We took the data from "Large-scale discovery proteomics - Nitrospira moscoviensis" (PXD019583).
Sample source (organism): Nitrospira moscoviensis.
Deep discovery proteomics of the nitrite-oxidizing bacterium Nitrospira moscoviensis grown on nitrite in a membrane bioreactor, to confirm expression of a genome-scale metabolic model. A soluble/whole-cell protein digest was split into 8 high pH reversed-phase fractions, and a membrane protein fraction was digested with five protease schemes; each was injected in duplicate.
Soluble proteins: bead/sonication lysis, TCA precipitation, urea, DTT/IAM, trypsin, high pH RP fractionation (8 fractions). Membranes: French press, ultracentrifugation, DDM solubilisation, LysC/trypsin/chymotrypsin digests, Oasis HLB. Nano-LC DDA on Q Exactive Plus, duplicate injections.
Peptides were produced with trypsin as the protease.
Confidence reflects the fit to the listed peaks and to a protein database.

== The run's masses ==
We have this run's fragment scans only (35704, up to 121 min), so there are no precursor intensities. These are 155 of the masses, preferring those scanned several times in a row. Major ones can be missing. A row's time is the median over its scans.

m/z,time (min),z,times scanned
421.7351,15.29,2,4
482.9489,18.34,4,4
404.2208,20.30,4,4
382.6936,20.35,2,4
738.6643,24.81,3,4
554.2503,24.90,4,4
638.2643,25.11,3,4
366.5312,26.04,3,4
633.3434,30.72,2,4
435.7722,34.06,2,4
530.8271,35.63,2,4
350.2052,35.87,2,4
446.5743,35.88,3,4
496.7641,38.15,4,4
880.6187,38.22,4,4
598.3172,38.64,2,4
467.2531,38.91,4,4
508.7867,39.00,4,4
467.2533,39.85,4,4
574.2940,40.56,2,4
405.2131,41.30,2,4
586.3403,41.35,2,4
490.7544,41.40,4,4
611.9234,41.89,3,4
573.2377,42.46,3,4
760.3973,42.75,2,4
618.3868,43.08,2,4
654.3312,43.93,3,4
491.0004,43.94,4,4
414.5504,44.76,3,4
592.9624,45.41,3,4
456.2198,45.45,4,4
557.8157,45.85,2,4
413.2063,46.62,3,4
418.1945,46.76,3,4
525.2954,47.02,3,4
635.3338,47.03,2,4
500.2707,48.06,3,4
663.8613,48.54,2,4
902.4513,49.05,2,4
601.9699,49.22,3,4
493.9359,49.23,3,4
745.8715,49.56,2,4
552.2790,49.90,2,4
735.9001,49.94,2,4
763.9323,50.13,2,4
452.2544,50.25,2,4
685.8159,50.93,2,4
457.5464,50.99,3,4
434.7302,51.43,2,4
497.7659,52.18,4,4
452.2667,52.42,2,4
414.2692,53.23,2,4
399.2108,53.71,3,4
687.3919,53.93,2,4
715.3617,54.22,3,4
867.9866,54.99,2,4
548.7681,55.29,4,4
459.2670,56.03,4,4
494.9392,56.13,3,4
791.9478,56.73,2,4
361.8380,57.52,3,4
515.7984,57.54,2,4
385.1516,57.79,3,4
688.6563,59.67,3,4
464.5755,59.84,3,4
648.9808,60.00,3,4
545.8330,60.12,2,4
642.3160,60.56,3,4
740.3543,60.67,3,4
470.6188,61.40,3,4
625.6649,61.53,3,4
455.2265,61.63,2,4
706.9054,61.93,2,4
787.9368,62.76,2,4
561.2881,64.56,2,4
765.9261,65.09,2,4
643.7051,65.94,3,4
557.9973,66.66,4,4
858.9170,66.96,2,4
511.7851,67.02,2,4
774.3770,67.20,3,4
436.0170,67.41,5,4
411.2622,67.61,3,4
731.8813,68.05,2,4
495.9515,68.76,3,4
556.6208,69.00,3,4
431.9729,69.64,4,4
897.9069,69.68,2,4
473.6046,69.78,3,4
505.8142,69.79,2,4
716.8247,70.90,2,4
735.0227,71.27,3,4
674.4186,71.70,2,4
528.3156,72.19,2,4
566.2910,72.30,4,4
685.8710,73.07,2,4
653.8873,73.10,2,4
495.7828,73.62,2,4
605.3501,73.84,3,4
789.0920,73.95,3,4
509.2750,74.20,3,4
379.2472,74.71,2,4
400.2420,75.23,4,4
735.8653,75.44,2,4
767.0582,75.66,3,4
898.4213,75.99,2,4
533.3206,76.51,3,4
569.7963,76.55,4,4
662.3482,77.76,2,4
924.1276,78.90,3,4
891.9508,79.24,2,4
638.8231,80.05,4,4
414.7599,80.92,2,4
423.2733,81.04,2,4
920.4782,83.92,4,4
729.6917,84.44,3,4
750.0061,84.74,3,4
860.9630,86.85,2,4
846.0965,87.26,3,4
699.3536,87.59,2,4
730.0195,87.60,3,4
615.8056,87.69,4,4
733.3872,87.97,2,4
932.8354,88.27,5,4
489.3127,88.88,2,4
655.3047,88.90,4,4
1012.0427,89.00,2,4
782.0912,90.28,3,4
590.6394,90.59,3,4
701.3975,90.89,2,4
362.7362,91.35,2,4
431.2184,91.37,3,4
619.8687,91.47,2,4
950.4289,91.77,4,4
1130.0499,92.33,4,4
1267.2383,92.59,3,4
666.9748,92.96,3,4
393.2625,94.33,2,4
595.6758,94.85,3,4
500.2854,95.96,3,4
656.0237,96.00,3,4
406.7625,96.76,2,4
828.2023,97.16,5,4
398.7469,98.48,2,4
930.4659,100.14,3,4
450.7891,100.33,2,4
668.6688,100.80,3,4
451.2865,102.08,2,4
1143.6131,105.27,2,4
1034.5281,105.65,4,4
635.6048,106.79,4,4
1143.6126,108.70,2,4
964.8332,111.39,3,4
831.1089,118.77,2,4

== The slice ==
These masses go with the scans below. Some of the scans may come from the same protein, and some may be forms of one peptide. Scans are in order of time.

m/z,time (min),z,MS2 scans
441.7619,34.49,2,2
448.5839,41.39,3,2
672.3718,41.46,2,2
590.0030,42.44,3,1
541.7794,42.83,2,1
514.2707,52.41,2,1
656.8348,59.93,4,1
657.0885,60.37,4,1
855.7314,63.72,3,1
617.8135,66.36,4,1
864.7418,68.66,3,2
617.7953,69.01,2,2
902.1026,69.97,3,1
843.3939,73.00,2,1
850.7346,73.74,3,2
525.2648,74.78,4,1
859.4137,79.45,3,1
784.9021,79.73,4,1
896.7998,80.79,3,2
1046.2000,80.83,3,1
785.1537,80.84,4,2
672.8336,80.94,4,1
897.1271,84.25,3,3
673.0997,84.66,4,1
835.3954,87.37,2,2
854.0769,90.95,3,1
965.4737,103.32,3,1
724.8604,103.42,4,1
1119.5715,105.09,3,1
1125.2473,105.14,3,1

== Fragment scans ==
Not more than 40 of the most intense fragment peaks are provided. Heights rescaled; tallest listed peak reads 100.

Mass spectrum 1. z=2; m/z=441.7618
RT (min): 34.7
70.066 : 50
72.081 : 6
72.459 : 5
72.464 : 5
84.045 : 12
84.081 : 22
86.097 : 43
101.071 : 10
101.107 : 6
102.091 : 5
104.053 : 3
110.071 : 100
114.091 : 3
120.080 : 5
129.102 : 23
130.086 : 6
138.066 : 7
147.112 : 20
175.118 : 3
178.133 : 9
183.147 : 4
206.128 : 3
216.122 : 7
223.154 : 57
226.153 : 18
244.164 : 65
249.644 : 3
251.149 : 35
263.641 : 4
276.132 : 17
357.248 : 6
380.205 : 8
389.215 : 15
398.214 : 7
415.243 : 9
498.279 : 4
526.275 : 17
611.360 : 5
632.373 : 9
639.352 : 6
Top candidate: HIFQLPK
Probability correct: 99%
Annotation:
ion	m/z
imm H	110.071
y2+	244.164
a2+	223.154
imm P	70.066
imm L/I	86.097
b2+	251.149
y1-H2O+	129.102
imm K-NH3	84.081
y1+	147.112
y2-H2O+	226.153
internal FQ	276.132
b4+	526.275
internal IFQ	389.215
imm Q-NH3	84.045
imm Q	101.071
y5+	632.373
b3-H2O+	380.205
b3+	398.214
y3+	357.248
y1-NH3+	130.086
b5+	639.352
imm K	101.107
a5+	611.360
imm F	120.080
a4+	498.279
b4++	263.641

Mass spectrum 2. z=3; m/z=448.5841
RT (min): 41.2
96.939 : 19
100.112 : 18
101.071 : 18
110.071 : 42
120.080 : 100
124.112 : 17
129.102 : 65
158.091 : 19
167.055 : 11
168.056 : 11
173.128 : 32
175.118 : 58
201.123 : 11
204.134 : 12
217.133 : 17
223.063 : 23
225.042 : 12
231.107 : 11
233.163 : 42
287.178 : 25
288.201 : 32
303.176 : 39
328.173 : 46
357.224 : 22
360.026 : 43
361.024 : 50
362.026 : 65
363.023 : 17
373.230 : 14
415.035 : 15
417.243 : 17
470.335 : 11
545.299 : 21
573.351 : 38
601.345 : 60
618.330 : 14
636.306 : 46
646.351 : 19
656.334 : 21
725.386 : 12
Top candidate: SLRPFPTQELR
Probability correct: 99%
Annotation:
ion	m/z
imm F	120.080
b5+	601.345
y1+	175.118
a5+	573.351
a2+	173.128
y2+	288.201
b3+	357.224
y4+	545.299
y5+	646.351
y1-NH3+	158.091
imm Q	101.071
y3+	417.243
y6-H2O+	725.386
b2+	201.123

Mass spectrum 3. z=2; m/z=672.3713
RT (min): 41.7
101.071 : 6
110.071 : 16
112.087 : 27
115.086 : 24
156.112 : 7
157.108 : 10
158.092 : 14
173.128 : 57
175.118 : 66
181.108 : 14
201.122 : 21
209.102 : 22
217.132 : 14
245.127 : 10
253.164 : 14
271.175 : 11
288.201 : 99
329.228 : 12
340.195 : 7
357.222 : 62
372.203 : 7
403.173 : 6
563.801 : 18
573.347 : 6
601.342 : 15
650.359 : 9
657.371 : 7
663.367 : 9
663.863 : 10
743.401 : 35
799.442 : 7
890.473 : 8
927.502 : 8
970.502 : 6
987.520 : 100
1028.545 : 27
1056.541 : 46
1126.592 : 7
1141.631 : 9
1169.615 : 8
Same neutral mass as scan 2, in a different charge state and at about the same time. Recurring here: that scan's b2+, b3+, b5+, y1+ and y2+.
Top candidate: SLRPFPTQELR
Probability correct: 99%
Annotation:
ion	m/z
y8+	987.520
y2+	288.201
y1+	175.118
b3+	357.222
a2+	173.128
b9+	1056.541
y6+	743.401
a9+	1028.545
imm R-NH3	112.087
b2+	201.122
y9-NH3++	563.801
b5+	601.342
y1-NH3+	158.092
internal PF-CO	217.132
a3+	329.228
y2-NH3+	271.175
p-NH3++	663.863
y1-H2O+	157.108
internal PF	245.127
a10+	1141.631
p-H2O++	663.367
b8+	927.502
b10+	1169.615
y7+	890.473
y6++	372.203
y9-NH3+	1126.592
b7+	799.442
b3-NH3+	340.195
a5+	573.347
imm Q	101.071
y8-NH3+	970.502

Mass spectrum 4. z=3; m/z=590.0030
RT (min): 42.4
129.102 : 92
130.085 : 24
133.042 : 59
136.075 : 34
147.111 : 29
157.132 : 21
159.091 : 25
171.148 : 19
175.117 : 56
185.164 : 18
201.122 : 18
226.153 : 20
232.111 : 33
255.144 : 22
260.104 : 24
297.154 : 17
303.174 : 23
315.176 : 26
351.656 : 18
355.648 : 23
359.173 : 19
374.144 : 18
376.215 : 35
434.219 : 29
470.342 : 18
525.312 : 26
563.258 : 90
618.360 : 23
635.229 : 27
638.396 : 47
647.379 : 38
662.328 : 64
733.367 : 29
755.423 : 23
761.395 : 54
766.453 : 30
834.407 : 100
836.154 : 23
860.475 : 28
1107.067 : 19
Top candidate: TGRPLLQQNLATVTQK
Probability correct: 90%
Annotation:
ion	m/z
y1-H2O+	129.102
b6+	638.396
y3+	376.215
b7+	766.453
y1+	147.111
b5+	525.312
b3+	315.176
y1-NH3+	130.085
Looks chimeric with: KPAKPAQLVTAVEMGAR/3 at m/z 589.67, with y1+ 175.117, b2+ 226.153, y3+ 303.174, y4+ 434.219, y5+ 563.258, y6+ 662.328, y7+ 733.367, y8+ 834.407

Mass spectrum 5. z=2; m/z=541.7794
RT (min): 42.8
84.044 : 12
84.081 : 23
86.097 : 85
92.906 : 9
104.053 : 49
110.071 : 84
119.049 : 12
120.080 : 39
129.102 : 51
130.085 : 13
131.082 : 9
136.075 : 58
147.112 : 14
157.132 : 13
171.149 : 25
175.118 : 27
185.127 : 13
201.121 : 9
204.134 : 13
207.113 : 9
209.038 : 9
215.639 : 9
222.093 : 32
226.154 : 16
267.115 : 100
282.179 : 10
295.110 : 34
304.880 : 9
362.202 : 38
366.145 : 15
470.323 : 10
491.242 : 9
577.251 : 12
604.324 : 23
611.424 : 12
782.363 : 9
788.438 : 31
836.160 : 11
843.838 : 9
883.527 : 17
Top candidate: MYAIIETGGK
Probability correct: 99%
Annotation:
ion	m/z
a2+	267.115
imm L/I	86.097
imm Y	136.075
y1-H2O+	129.102
imm M	104.053
y4+	362.202
b2+	295.110
y8+	788.438
imm K-NH3	84.081
y6+	604.324
b3+	366.145
y1+	147.112
internal AI	185.127
y1-NH3+	130.085
y2+	204.134
internal AI-CO	157.132
imm E-H2O	84.044
y5+	491.242

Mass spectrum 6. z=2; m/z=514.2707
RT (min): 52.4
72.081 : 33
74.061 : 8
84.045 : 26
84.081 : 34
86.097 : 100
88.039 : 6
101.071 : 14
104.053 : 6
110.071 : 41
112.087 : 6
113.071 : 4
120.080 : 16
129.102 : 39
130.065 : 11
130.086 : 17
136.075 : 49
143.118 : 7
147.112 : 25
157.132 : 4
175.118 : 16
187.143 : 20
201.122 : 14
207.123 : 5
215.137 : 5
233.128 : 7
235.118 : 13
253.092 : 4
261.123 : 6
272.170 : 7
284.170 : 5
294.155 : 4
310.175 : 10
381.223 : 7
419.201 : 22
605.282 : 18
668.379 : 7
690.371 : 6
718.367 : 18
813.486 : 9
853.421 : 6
Top candidate: RFDWLYK
Probability correct: 75%
Annotation:
ion	m/z
imm L/I	86.097
imm Y	136.075
y1-H2O+	129.102
imm K-NH3	84.081
y1+	147.112
b3+	419.201
b5+	718.367
b4+	605.282
y1-NH3+	130.086
imm F	120.080
y2+	310.175
imm R-NH3	112.087
y6-H2O+	853.421
a5+	690.371
imm D	88.039

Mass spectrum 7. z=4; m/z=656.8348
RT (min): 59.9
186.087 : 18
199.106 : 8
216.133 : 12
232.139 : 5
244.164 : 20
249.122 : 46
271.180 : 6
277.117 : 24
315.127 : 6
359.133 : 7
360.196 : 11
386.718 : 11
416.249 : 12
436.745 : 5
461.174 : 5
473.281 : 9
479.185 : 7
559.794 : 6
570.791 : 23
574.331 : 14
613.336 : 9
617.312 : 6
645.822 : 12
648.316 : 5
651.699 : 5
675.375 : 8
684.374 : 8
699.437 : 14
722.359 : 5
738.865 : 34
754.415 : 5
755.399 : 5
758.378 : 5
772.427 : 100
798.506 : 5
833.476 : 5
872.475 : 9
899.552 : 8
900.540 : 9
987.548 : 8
Top candidate: RLYC(cam)LQFHPEVAHTPEGSTILR
Probability correct: 60%
Annotation:
ion	m/z
y8+	872.475
y2-NH3+	271.180
b15+++	617.312
y8++	436.745
b11++	722.359
Looks chimeric with: VGGSLTVGILPTAK/2 at m/z 656.89, with y4+ 416.249, y7+ 699.437, y8+ 798.506, y9+ 899.552

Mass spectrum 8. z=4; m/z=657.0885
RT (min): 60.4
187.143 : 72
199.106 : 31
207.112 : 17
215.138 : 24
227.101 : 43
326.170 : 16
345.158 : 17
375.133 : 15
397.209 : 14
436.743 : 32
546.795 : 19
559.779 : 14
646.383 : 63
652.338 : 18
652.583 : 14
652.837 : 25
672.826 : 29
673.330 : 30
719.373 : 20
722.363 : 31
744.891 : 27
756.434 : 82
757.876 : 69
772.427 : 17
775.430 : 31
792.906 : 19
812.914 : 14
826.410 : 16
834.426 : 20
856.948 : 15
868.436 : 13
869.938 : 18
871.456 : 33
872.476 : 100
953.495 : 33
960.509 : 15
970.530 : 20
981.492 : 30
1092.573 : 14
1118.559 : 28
Top candidate: RLYC(cam)LQFHPEVAHTPEGSTILR isolated at M+1
Probability correct: 90%
Annotation:
ion	m/z
y8+	872.476
internal TI-CO	187.143
b12++	757.876
y6+	646.383
internal PE	227.101
a7+	953.495
y8++	436.743
internal TP	199.106
b11++	722.363
y7+	775.430
b10++ isotope	673.330
b7+	981.492
b10++	672.826
b8+	1118.559
y14-H2O++	744.891
p-NH3++++ isotope	652.837
internal TI	215.138
b6+	834.426
y10-H2O++	546.795
p-H2O++++	652.338
b13++	826.410
internal PEV	326.170
b8++	559.779
y10-H2O+	1092.573
p-NH3++++	652.583
internal PEVA	397.209

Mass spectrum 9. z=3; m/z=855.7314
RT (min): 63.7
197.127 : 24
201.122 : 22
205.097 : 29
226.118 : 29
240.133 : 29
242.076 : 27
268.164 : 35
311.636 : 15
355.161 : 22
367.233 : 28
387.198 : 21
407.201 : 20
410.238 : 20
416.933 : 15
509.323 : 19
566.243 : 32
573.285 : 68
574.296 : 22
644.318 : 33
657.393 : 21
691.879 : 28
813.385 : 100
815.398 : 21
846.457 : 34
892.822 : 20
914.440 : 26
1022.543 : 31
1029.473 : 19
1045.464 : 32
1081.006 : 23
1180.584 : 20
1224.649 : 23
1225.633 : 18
Top candidate: EVVQHGM(ox)GNYLLYMTPGAC(cam)PSPK
Probability correct: 60%
Annotation:
ion	m/z
y8+	813.385
y10+	1045.464
b10++	566.243
internal PGA	226.118
y9+	914.440
a2+	201.122
y4-H2O+	410.238
y8++	407.201

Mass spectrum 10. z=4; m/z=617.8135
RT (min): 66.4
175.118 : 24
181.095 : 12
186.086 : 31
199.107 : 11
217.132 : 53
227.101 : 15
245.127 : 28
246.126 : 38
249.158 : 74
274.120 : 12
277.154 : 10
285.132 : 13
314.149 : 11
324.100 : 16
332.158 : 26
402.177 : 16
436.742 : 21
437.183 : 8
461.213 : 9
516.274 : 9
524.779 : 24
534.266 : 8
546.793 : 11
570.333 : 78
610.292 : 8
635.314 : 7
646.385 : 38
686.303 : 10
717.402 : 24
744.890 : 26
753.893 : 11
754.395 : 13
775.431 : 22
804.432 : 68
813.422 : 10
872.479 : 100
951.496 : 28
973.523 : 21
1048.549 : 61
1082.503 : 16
Top candidate: LYC(cam)LQFHPEVAHTPEGSTILR
Probability correct: 90%
Annotation:
ion	m/z
y8+	872.479
a2+	249.158
y6+	646.385
internal C(cam)L-CO	246.126
y14-H2O++	744.890
y1+	175.118
y7+	775.431
y8++	436.742
y9+	973.523
b19-NH3++	1082.503
internal YC(cam)	324.100
internal C(cam)LQ	402.177
internal PE	227.101
internal FH	285.132
y14++ isotope	754.395
internal TP-H2O	181.095
internal C(cam)L	274.120
y14++	753.893
internal TP	199.107
y10-H2O++	546.793
y15-H2O++	813.422
b2+	277.154
internal PEVAH	534.266
b3+	437.183
internal PEVAHT	635.314
Looks chimeric with: GQPFSFPLGAGR/2 at m/z 617.32, with b2+ 186.086, y6+ 570.333, y7+ 717.402, y8+ 804.432, y9+ 951.496, y10+ 1048.549

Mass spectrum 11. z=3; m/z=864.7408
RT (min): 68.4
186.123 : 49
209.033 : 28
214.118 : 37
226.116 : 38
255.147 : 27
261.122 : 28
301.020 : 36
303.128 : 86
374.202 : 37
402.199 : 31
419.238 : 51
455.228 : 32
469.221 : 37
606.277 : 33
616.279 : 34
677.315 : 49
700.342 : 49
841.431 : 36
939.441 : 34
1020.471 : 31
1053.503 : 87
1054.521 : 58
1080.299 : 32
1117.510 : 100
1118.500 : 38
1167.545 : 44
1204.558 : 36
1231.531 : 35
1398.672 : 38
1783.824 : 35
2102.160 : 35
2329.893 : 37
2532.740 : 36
Top candidate: STNVALSSIM(ox)GGQVNPDEVAHFM(ox)R
Probability correct: 90%
Annotation:
ion	m/z
y9+	1117.510
b21-H2O++	1053.503
b3+	303.128
y5+	677.315
y10-CH4SO+	1167.545
a4+	374.202
y3+	469.221
y7-CH4SO+	841.431
y10+	1231.531
y10++	616.279
y4+	606.277
b5-H2O+	455.228
y8+	1020.471
b4+	402.199

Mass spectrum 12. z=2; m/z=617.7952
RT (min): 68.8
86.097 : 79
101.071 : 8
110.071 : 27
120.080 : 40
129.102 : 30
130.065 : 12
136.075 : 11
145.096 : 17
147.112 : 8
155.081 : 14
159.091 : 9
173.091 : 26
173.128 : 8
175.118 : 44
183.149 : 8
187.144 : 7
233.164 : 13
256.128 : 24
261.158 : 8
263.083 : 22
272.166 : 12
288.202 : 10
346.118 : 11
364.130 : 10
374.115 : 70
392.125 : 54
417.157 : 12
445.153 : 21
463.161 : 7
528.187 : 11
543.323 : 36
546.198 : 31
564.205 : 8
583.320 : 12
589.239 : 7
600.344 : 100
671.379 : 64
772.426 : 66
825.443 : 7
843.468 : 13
Top candidate: C(pyrocam)FTATAGPGTLR
Probability correct: 70%
Annotation:
ion	m/z
y6+	600.344
imm L/I	86.097
b3-H2O+	374.115
y8+	772.426
y7+	671.379
b3+	392.125
y1+	175.118
imm F	120.080
y5+	543.323
b5-H2O+	546.198
internal TA	173.091
internal PGT	256.128
a2+	263.083
b4-H2O+	445.153
internal TA-CO	145.096
internal GP	155.081
y9+	843.468
y6-NH3+	583.320
a3+	364.130
y2+	288.202
b5+	564.205
b4+	463.161

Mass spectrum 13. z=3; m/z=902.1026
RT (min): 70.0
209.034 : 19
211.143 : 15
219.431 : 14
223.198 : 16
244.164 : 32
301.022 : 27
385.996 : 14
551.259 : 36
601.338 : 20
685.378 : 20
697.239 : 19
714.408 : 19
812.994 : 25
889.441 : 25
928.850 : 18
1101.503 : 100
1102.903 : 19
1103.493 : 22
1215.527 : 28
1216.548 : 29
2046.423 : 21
Top candidate: KSTNVALSSIM(ox)GGQVNPDEVAHFMR
Probability correct: 60%
Annotation:
ion	m/z
y9+	1101.503
y9++	551.259
y7+	889.441
b6+	601.338
b7+	714.408

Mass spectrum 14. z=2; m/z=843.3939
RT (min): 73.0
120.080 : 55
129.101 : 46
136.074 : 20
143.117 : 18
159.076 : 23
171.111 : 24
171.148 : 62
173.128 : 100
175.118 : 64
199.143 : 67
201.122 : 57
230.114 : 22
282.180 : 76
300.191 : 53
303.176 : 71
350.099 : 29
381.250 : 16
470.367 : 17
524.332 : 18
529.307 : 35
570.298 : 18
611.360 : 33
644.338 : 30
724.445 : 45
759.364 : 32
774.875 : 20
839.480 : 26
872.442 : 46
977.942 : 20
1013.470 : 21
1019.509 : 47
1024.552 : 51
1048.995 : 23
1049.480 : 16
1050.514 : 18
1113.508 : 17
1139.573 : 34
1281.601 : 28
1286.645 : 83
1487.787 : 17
Top candidate: VASM(ox)DFFLDDASPVR
Probability correct: 99%
Annotation:
ion	m/z
y1+	175.118
imm F	120.080
y9+	1019.509
y8+	872.442
y5+	529.307
y7+	759.364
y6+	644.338
internal SM(ox)D	350.099
y11+	1281.601
b2+	171.111
a2+	143.117
Looks chimeric with: VVTVFDGQDLSHVLR/2 at m/z 842.95, with b2+ 199.143, b3+ 300.191, y5+ 611.360, y6+ 724.445, y9+ 1024.552, y10+ 1139.573, y11+ 1286.645

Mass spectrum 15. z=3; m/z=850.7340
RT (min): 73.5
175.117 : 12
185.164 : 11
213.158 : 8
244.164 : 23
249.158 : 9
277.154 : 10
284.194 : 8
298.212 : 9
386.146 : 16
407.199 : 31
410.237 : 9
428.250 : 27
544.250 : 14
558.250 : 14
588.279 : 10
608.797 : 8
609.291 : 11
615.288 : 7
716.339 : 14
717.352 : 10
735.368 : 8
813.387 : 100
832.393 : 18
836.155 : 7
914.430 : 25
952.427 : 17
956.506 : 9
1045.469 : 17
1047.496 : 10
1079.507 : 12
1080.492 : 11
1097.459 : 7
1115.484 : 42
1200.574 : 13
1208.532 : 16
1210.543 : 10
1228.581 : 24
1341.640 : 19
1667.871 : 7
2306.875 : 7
Top candidate: EVVQHGMGNYLLYMTPGAC(cam)PSPK isolated at M+1
Probability correct: 99%
Annotation:
ion	m/z
y8+	813.387
b10+	1115.484
y8++	407.199
y4+	428.250
y9+	914.430
b11+	1228.581
y2+	244.164
b12+	1341.640
b9+	952.427
y10+	1045.469
internal PGAC(cam)	386.146
y11+	1208.532
b10++	558.250
y7+	716.339
a11+	1200.574
y5+	588.279
y19++	1047.496
b11-H2O+	1210.543
internal YL	277.154
y4-H2O+	410.237
internal YL-CO	249.158

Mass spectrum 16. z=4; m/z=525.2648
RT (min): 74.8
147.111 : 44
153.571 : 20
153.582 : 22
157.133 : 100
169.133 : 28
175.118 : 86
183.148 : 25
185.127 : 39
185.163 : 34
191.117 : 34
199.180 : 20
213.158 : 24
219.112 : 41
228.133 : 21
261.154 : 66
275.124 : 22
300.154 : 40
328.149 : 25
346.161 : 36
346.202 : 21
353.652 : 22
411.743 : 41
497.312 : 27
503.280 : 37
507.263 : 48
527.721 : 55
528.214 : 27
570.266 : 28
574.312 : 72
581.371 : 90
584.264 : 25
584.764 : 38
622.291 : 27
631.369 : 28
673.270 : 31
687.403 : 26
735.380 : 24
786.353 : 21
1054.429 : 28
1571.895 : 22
Top candidate: FAYPHGHDELLMIALENK
Probability correct: 90%
Annotation:
ion	m/z
y5+	574.312
y2+	261.154
b9++	527.721
y1+	147.111
b2+	219.112
y4+	503.280
a2+	191.117
internal PHGHDE	673.270
b9+	1054.429
y6+	687.403
b10++	584.264
b6-H2O++	328.149

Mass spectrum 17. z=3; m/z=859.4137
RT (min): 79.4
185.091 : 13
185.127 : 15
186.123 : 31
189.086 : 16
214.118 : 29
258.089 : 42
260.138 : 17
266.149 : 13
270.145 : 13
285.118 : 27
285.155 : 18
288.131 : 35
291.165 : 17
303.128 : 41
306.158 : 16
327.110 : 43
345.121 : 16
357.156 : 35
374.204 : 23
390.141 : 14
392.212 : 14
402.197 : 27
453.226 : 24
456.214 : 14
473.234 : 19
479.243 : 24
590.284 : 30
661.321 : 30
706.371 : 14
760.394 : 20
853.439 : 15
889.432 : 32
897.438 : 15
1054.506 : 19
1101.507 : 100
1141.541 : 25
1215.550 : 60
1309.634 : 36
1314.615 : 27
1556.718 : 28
Against scan 11, the neutral mass is about 15.98 Da lighter. Shared peaks include that scan's b3+ and b4+. Shifted by that mass: that scan's y4+ to 590.284, y5+ to 661.321, y9+ to 1101.507, y10+ to 1215.550.
Top candidate: STNVALSSIM(ox)GGQVNPDEVAHFMR
Probability correct: 90%
Annotation:
ion	m/z
y9+	1101.507
y10+	1215.550
b3+	303.128
y7+	889.432
internal NV-CO	186.123
y5+	661.321
y4+	590.284
internal NV	214.118
y14+	1556.718
y11+	1314.615
b3-H2O+	285.118
b4+	402.197
y3+	453.226
a4+	374.204
b5+	473.234
internal NVA	285.155
b2+	189.086
y2+	306.158
internal AL	185.127
internal M(ox)GGQ	390.141

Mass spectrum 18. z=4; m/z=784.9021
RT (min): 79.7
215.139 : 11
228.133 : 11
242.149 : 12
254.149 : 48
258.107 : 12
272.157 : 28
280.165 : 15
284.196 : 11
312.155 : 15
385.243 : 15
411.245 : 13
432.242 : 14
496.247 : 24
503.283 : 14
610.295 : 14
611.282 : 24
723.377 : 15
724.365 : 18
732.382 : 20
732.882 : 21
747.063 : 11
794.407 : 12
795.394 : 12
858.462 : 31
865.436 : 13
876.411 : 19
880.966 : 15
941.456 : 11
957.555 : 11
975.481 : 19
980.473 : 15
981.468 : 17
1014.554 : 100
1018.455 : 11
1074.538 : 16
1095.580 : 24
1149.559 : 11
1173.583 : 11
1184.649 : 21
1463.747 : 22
Top candidate: QYRVEN(deam)GSTIQVPSLPGDVGGTIQLDHVR
Probability correct: 50%
Annotation:
ion	m/z
y10+	1095.580
y14+	1463.747
y14++ isotope	732.882
y14++	732.382
y17++	880.966
y14-H2O++	723.377
y7-NH3++	432.242
y3+	411.245
b10+	1149.559
b9-H2O+	1018.455

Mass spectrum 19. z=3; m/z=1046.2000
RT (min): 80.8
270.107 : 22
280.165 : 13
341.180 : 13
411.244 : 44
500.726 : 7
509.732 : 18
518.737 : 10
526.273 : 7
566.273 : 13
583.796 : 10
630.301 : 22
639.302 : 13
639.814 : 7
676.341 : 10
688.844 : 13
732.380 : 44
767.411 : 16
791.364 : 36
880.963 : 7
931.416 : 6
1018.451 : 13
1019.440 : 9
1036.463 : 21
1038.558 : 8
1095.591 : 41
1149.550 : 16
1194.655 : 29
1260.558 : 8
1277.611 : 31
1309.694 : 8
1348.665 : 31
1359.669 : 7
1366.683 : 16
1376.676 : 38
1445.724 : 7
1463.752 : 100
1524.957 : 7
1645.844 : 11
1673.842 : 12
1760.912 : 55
Top candidate: QYRVEN(deam)GSTIQVPSLPGDVGGTIQLDHVR
Probability correct: 95%
Annotation:
ion	m/z
y14+	1463.752
y17+	1760.912
y14++	732.380
y3+	411.244
y10+	1095.591
b12+	1376.676
b6+	791.364
b11+	1277.611
y11+	1194.655
b11-H2O++	630.301
internal PGD	270.107
b9+	1036.463
b9-H2O++	509.732
y6+	767.411
b10+	1149.550
b10-H2O++	566.273
b9-H2O+	1018.451
b12++	688.844
b11++	639.302
b15+	1673.842
y16-H2O+	1645.844
b5+	676.341
b9++	518.737
b9-NH3+	1019.440
y9+	1038.558
y12+	1309.694
y17++	880.963
y4+	526.273

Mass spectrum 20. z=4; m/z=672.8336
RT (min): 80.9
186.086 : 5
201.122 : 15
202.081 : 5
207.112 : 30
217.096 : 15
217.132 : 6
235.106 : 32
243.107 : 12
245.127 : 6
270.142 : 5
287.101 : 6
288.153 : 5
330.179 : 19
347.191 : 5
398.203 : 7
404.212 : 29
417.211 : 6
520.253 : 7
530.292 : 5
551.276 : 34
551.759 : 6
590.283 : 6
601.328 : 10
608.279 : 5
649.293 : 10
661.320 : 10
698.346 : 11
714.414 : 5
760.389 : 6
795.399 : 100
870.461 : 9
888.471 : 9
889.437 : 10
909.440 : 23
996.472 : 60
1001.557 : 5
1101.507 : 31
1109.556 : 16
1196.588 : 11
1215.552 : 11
Against scan 17, the neutral mass is about 112.09 Da heavier. Shared peaks include scan 17's y4+, y5+, y7+, y9+ and y10+.
Top candidate: KSTNVALSSIMGGQVNPDEVAHFMR
Probability correct: 90%
Annotation:
ion	m/z
y9+	1101.507
b4-H2O++	207.112
internal GGQ	243.107
y10+	1215.552
b6+	601.328
y11-NH3++	649.293
y7+	889.437
y5+	661.320
b9-H2O+	870.461
b9+	888.471
y4+	590.283
y6+	760.389
b5+	530.292
internal LSS-H2O	270.142
b7+	714.414
internal LSS	288.153
y10++	608.279
b10+	1001.557
Looks chimeric with: FSISNPFFGAEK/2 at m/z 672.33, with b2+ 235.106, y3+ 347.191, y4+ 404.212, y5+ 551.276, y6+ 698.346, y7+ 795.399, y8+ 909.440, y9+ 996.472, y10+ 1109.556, y11+ 1196.588

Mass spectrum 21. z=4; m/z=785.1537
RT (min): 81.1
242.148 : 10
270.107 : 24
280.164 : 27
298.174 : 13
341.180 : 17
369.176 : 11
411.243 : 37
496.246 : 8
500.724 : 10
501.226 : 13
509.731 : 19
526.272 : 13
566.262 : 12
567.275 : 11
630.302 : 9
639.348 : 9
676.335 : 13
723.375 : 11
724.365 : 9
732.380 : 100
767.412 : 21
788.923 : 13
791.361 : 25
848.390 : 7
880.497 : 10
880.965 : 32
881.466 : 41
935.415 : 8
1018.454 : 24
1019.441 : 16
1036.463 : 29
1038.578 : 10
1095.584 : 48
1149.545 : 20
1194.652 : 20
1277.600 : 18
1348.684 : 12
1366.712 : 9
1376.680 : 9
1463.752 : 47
Top candidate: QYRVEN(deam)GSTIQVPSLPGDVGGTIQLDHVR isolated at M+1
Probability correct: 90%
Annotation:
ion	m/z
y14++	732.380
y10+	1095.584
y14+	1463.752
y17++ isotope	881.466
y3+	411.243
y17++	880.965
b9+	1036.463
internal PSL-H2O	280.164
b6+	791.361
b9-H2O+	1018.454
internal PGD	270.107
y6+	767.412
b10+	1149.545
y11+	1194.652
b9-H2O++	509.731
b11+	1277.600
b9-NH3+	1019.441
y4+	526.272
internal PSL	298.174
b5+	676.335
y15++	788.923
y13-H2O+	1348.684
internal PGDV	369.176
y14-H2O++	723.375
internal PSLPGD	567.275
y9+	1038.578
y7+	880.497
internal IQ	242.148
y5+	639.348
y13+	1366.712
b11-H2O++	630.302
b12+	1376.680
b8+	935.415
b7+	848.390

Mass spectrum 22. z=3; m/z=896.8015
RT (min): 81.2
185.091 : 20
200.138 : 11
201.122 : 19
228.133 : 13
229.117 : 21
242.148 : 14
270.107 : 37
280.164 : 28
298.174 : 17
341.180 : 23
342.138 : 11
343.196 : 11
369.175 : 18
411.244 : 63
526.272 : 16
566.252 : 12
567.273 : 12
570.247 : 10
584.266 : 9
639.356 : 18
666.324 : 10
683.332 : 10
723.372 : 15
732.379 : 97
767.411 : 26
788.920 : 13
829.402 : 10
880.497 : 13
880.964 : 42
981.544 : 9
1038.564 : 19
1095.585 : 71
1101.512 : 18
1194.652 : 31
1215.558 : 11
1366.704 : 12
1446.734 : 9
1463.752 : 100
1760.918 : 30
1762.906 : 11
Against scan 19, the neutral mass is about 448.20 Da lighter. The peaks in common include scan 19's y6+, y9+, y10+, y11+, y14+, y14++, y17+ and y17++. Moved by the same mass: that scan's b11+ to 829.402 (b8+ here).
Top candidate: VENGSTIQVPSLPGDVGGTIQLDHVR
Probability correct: 99%
Annotation:
ion	m/z
y14+	1463.752
y14++	732.379
y10+	1095.585
y3+	411.244
y17++	880.964
internal PGD	270.107
y11+	1194.652
y17+	1760.918
internal PSL-H2O	280.164
y6+	767.411
b2+	229.117
internal PS	185.091
y9+	1038.564
a2+	201.122
internal PGDV	369.175
y5+	639.356
internal PSL	298.174
y4+	526.272
y14-H2O++	723.372
internal IQ	242.148
y7+	880.497
y15++	788.920
internal QV	228.133
y13+	1366.704
internal PSLPGD	567.273
internal QV-CO	200.138
internal TIQ	343.196
b8+	829.402
b7-H2O+	683.332
b6-H2O+	570.247
y14-NH3+	1446.734
y8+	981.544

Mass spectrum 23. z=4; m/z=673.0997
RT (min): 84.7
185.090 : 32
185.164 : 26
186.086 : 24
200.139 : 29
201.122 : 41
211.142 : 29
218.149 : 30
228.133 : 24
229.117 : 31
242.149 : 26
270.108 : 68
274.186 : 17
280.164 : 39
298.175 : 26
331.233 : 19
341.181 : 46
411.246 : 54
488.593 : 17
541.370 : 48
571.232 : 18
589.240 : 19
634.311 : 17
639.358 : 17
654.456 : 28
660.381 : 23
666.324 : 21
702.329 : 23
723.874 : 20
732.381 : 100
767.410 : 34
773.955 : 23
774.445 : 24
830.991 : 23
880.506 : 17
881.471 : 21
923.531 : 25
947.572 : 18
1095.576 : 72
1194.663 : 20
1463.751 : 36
Relative to scan 22, this peptide measures about 0.99 Da heavier. The peaks in common include that scan's y3+, y5+, y6+, y7+, y10+, y11+, y14+ and y14++.
Top candidate: VEN(deam)GSTIQVPSLPGDVGGTIQLDHVR
Probability correct: 85%
Annotation:
ion	m/z
y14++	732.381
y10+	1095.576
internal PGD	270.108
y3+	411.246
a2+	201.122
internal PSL-H2O	280.164
y14+	1463.751
y6+	767.410
internal PS	185.090
b2+	229.117
internal LP	211.142
internal QV-CO	200.139
internal IQ	242.149
internal PSL	298.175
internal QV	228.133
b7+	702.329
y11+	1194.663
y14-NH3++	723.874
b6+	589.240
b6-H2O+	571.232
y2+	274.186
y5+	639.358
y14+++	488.593
y7+	880.506

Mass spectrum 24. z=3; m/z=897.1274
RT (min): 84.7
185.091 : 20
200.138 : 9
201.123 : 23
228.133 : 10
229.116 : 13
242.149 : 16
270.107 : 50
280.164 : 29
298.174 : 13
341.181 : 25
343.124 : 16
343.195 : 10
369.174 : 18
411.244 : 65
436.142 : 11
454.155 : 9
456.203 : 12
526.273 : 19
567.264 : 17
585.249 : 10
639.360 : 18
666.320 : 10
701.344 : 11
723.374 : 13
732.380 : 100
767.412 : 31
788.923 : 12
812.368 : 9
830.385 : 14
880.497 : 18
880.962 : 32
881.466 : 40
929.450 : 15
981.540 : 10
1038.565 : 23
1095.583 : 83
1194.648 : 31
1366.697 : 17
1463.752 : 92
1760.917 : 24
The same neutral mass as scan 23, at another charge and at about the same time. The peaks in common include scan 23's y3+, y5+, y6+, y7+, y10+, y11+, y14+ and y14++.
Top candidate: VEN(deam)GSTIQVPSLPGDVGGTIQLDHVR
Probability correct: 60%
Runners-up: VENGSTIQ(deam)VPSLPGDVGGTIQLDHVR 30%
Annotation (best match):
ion	m/z
y14++	732.380
y14+	1463.752
y10+	1095.583
y3+	411.244
internal PGD	270.107
y17++ isotope	881.466
y17++	880.962
y6+	767.412
y11+	1194.648
internal PSL-H2O	280.164
y17+	1760.917
a2+	201.123
y9+	1038.565
internal PS	185.091
y4+	526.273
y5+	639.360
internal PGDV	369.174
y7+	880.497
y13+	1366.697
internal IQ	242.149
b9+	929.450
b8+	830.385
internal PSL	298.174
y14-H2O++	723.374
b2+	229.116
y15++	788.923
y8+	981.540
internal TIQ	343.195
internal QV	228.133
b8-H2O+	812.368
internal QV-CO	200.138

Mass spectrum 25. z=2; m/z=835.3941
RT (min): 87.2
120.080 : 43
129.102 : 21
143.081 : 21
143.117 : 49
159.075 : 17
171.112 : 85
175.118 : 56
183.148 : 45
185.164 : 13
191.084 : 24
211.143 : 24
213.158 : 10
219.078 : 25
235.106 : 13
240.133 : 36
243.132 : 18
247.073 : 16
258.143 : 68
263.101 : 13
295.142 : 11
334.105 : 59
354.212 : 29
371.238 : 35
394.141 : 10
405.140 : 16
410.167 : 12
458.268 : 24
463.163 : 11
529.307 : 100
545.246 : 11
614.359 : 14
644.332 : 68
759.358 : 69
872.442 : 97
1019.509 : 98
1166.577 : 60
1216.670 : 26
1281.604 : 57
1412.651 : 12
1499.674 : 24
Against scan 14, the neutral mass is about 16.00 Da lighter. The peaks in common include scan 14's b2+, y1+, y5+, y6+, y7+, y8+, y9+ and y11+.
Top candidate: VASMDFFLDDASPVR
Probability correct: 99%
Annotation:
ion	m/z
y5+	529.307
y9+	1019.509
y8+	872.442
b2+	171.112
y7+	759.358
y6+	644.332
b3+	258.143
y10+	1166.577
internal SMD	334.105
y11+	1281.604
y1+	175.118
a2+	143.117
imm F	120.080
b3-H2O+	240.133
y3+	371.238
y3-NH3+	354.212
internal SM	219.078
y4+	458.268
internal SM-CO	191.084
y13+	1499.674
internal AS	159.075
internal ASMD	405.140
internal MD	247.073
internal DF	263.101
internal DF-CO	235.106
y12+	1412.651
internal DFF	410.167
internal FF	295.142
internal MDF	394.141

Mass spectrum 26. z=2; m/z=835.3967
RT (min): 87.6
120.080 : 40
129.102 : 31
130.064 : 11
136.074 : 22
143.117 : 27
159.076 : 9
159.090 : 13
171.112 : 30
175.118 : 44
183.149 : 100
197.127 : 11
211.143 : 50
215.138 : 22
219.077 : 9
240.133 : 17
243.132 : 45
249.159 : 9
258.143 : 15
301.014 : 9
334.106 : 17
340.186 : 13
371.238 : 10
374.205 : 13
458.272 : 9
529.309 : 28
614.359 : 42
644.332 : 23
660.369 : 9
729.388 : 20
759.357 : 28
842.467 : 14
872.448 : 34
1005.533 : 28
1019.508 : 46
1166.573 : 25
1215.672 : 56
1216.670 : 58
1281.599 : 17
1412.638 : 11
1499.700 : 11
Same precursor as scan 25 and at about the same time. Recurring here: scan 25's y6+, y7+, y8+, y9+, y10+, y11+, y12+ and y13+.
Top candidate: VASMDFFLDDASPVR
Probability correct: 99%
Annotation:
ion	m/z
y9+	1019.508
y1+	175.118
imm F	120.080
y8+	872.448
b2+	171.112
y5+	529.309
y7+	759.357
a2+	143.117
y10+	1166.573
y6+	644.332
y11+	1281.599
internal SMD	334.106
b3-H2O+	240.133
b3+	258.143
y12+	1412.638
internal PV	197.127
y13+	1499.700
y3+	371.238
internal AS	159.076
internal SM	219.077
y4+	458.272

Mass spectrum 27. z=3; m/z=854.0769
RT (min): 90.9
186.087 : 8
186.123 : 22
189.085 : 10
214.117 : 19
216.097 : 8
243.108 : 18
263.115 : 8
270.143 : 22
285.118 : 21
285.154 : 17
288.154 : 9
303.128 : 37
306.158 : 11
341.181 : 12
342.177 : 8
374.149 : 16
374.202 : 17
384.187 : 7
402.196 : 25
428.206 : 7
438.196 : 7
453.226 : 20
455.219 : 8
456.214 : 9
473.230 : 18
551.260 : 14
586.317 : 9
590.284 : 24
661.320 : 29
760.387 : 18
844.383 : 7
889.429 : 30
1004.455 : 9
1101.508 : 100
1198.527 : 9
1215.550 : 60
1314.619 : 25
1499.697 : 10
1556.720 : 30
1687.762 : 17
Relative to scan 17, this peptide measures about 16.01 Da lighter. Recurring here: that scan's y3+, y4+, y5+, y7+, y9+, y10+, y11+ and y14+.
Top candidate: STNVALSSIMGGQVNPDEVAHFMR
Probability correct: 99%
Annotation:
ion	m/z
y9+	1101.508
y10+	1215.550
b3+	303.128
y7+	889.429
y14+	1556.720
y5+	661.320
y11+	1314.619
b4+	402.196
y4+	590.284
internal NV-CO	186.123
internal LSS-H2O	270.143
b3-H2O+	285.118
y3+	453.226
internal NV	214.117
b8+	760.387
internal GGQ	243.108
b5+	473.230
internal NVA	285.154
a4+	374.202
y15+	1687.762
internal MGGQ	374.149
y9++	551.260
y2+	306.158
b2+	189.085
y13+	1499.697
b6+	586.317
y10-NH3+	1198.527
internal LSS	288.154
y8+	1004.455
internal TN	216.097
internal QVN	342.177
b5-H2O+	455.219
internal GQ	186.087
y15++	844.383
b4-H2O+	384.187

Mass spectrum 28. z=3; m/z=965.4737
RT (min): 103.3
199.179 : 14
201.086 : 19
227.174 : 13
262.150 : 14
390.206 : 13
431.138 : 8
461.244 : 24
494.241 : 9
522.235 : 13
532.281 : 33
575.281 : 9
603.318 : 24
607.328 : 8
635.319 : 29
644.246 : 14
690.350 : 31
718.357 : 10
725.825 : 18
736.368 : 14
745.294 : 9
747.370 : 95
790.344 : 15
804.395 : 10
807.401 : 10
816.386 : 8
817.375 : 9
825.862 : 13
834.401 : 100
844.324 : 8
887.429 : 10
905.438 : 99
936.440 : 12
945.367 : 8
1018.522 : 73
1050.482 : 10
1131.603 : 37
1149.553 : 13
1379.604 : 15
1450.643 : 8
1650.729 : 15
Top candidate: YMGGLLTAENVDDAEAIIIASGSAAAQSR
Probability correct: 99%
Annotation:
ion	m/z
y9+	834.401
y10+	905.438
y8+	747.370
y11+	1018.522
y12+	1131.603
y5+	532.281
y7+	690.350
b6+	635.319
y4+	461.244
y6+	603.318
internal AE	201.086
b13+	1379.604
b16+	1650.729
b7+	736.368
internal LL-CO	199.179
y2+	262.150
y3+	390.206
b11+	1149.553
b5+	522.235
internal LL	227.174
b9+	936.440
y10-H2O+	887.429
b7-H2O+	718.357
b10+	1050.482
b8+	807.401
y9-NH3+	817.375
a5+	494.241
y9-H2O+	816.386
a6+	607.328
internal DDAE	431.138
b14+	1450.643

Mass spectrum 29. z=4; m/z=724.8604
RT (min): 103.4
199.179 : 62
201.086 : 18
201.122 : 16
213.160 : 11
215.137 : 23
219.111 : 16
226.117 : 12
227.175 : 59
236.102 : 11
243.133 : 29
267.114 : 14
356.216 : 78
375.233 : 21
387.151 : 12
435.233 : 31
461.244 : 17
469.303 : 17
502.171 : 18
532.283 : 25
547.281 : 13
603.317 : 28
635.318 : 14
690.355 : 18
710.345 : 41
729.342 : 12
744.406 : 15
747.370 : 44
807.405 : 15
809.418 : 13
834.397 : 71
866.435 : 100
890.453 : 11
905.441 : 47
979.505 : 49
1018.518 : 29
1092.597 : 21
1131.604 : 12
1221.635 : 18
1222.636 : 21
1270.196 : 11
Top candidate: YMGGLLTAENVDDAEAIIIASGSAAAQSR isolated at M+2
Probability correct: 90%
Annotation:
ion	m/z
y9+	834.397
y10+	905.441
y8+	747.370
y11+	1018.518
y6+	603.317
y5+	532.283
y7+	690.355
y4+	461.244
b8+	807.405
a2+	267.114
b6+	635.318
internal DAEA	387.151
y12+	1131.604

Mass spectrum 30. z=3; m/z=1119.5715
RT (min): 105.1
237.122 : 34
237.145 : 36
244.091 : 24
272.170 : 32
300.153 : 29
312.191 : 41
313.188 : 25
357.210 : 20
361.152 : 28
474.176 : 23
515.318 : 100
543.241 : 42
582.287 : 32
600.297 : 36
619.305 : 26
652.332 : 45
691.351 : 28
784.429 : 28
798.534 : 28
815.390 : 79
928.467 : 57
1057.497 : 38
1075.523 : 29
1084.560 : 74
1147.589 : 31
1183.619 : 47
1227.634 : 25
Top candidate: SNVDLAIAYPITPQSETMQLVGVLYGEGYVK isolated at M+1
Probability correct: 60%
Annotation:
ion	m/z
y7+	815.390
y10+	1084.560
y8+	928.467
y11+	1183.619
y6+	652.332
internal PQSET	543.241
internal PIT	312.191
b6+	600.297
b6-H2O+	582.287
y21-H2O++	1147.589
internal DLA	300.153
b8+	784.429
internal TMQ	361.152
internal GEG	244.091

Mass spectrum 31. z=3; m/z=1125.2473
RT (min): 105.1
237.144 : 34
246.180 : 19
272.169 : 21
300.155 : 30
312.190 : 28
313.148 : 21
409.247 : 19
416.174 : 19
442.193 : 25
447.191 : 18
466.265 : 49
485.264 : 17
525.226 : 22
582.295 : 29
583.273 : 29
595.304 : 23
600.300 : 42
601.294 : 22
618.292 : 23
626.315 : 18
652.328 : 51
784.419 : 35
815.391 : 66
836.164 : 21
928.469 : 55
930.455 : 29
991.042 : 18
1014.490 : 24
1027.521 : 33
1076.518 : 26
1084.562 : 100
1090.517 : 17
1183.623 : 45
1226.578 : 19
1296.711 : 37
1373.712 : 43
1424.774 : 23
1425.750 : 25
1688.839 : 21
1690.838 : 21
Top candidate: SNVDLAIAYPITPQSETM(ox)QLVGVLYGEGYVK isolated at M+2
Probability correct: 85%
Annotation:
ion	m/z
y10+	1084.562
y7+	815.391
y8+	928.469
y6+	652.328
y4+	466.265
y11+	1183.623
b6+	600.300
y12+	1296.711
b8+	784.419
b10-NH3+	1027.521
internal DLA	300.155
b6-H2O+	582.295
b9-NH3+	930.455
b6-NH3+	583.273
internal PIT	312.190
internal PQSE	442.193
y13+	1424.774
y5+	595.304
internal PQS	313.148
y3+	409.247
b4+	416.174
y2+	246.180

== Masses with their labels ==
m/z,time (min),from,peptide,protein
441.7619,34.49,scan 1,HIFQLPK,Uncharacterized protein (A0A0K2GA80)
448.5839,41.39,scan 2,SLRPFPTQELR,forA
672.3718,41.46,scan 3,SLRPFPTQELR,forA
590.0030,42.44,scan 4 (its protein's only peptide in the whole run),TGRPLLQQNLATVTQK,Putative Exopolyphosphatase (A0A0K2GJB3) (rests on one peptide)
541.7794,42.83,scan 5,MYAIIETGGK,rplU
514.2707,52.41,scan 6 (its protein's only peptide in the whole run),RFDWLYK (uncertain),"N-acetyltransferase domain-containing protein (A0A0K2GFN9), if the peptide is right (rests on one peptide)"
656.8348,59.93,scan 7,RLYC(cam)LQFHPEVAHTPEGSTILR (uncertain),"guaA, if the peptide is right"
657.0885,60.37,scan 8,RLYC(cam)LQFHPEVAHTPEGSTILR isolated at M+1,guaA
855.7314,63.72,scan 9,EVVQHGM(ox)GNYLLYMTPGAC(cam)PSPK (uncertain),"Uncharacterized protein (A0A0K2GA80), if the peptide is right"
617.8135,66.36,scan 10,LYC(cam)LQFHPEVAHTPEGSTILR,guaA
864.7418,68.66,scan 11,STNVALSSIM(ox)GGQVNPDEVAHFM(ox)R,forA
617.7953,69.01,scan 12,C(pyrocam)FTATAGPGTLR (uncertain),"forA, if the peptide is right"
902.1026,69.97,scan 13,KSTNVALSSIM(ox)GGQVNPDEVAHFMR (uncertain),"forA, if the peptide is right"
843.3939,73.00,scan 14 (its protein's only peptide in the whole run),VASM(ox)DFFLDDASPVR,Iron-sulfur cluster carrier protein (A0A0K2G844) (rests on one peptide)
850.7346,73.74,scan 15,EVVQHGMGNYLLYMTPGAC(cam)PSPK isolated at M+1,Uncharacterized protein (A0A0K2GA80)
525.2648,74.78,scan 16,FAYPHGHDELLMIALENK,Uncharacterized protein (A0A0K2GA80)
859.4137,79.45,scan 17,STNVALSSIM(ox)GGQVNPDEVAHFMR,forA
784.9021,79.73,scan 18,QYRVEN(deam)GSTIQVPSLPGDVGGTIQLDHVR (only a guess),"rplU, if the peptide is right"
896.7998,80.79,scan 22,VENGSTIQVPSLPGDVGGTIQLDHVR,rplU
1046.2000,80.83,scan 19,QYRVEN(deam)GSTIQVPSLPGDVGGTIQLDHVR,rplU
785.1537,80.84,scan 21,QYRVEN(deam)GSTIQVPSLPGDVGGTIQLDHVR isolated at M+1,rplU
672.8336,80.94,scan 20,KSTNVALSSIMGGQVNPDEVAHFMR,forA
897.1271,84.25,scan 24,VEN(deam)GSTIQVPSLPGDVGGTIQLDHVR (site uncertain),rplU
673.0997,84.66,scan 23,VEN(deam)GSTIQVPSLPGDVGGTIQLDHVR,rplU
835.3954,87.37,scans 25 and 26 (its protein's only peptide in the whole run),VASMDFFLDDASPVR,Iron-sulfur cluster carrier protein (A0A0K2G844) (rests on one peptide)
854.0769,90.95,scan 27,STNVALSSIMGGQVNPDEVAHFMR,forA
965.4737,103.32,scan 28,YMGGLLTAENVDDAEAIIIASGSAAAQSR,forA
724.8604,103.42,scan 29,YMGGLLTAENVDDAEAIIIASGSAAAQSR isolated at M+2,forA
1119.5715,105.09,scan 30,SNVDLAIAYPITPQSETMQLVGVLYGEGYVK isolated at M+1 (uncertain),"forA, if the peptide is right"
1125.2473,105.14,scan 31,SNVDLAIAYPITPQSETM(ox)QLVGVLYGEGYVK isolated at M+2,forA

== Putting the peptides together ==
- Scans 1, 15 and 16: 3 peptides of Uncharacterized protein (NITMOv2_1449, A0A0K2GA80). These scans cover residues 70-76, 232-249 and 304-326 of its 331 residues. Scan 9 may belong here too.
- Scans 2, 3, 11, 17, 20, 27, 28, 29 and 31: 5 peptides of Pyruvate:ferredoxin oxidoreductase alpha subunit (forA, A0A0K2G835). These scans cover residues 68-98, 295-323, 343-353 and 418-442 of its 444 residues. Scans 12, 13 and 30 may belong here too.
- Scans 5, 19, 21, 22, 23 and 24: 3 peptides of Large ribosomal subunit protein bL21 (rplU, A0A0K2G982). These scans cover residues 1-39 of its 104 residues. Scan 18 may belong here too.
- Scans 8 and 10: 2 peptides of GMP synthase [glutamine-hydrolyzing] (guaA, A0A0K2GB03). These scans cover residues 168-189 of its 518 residues. Scan 7 may belong here too.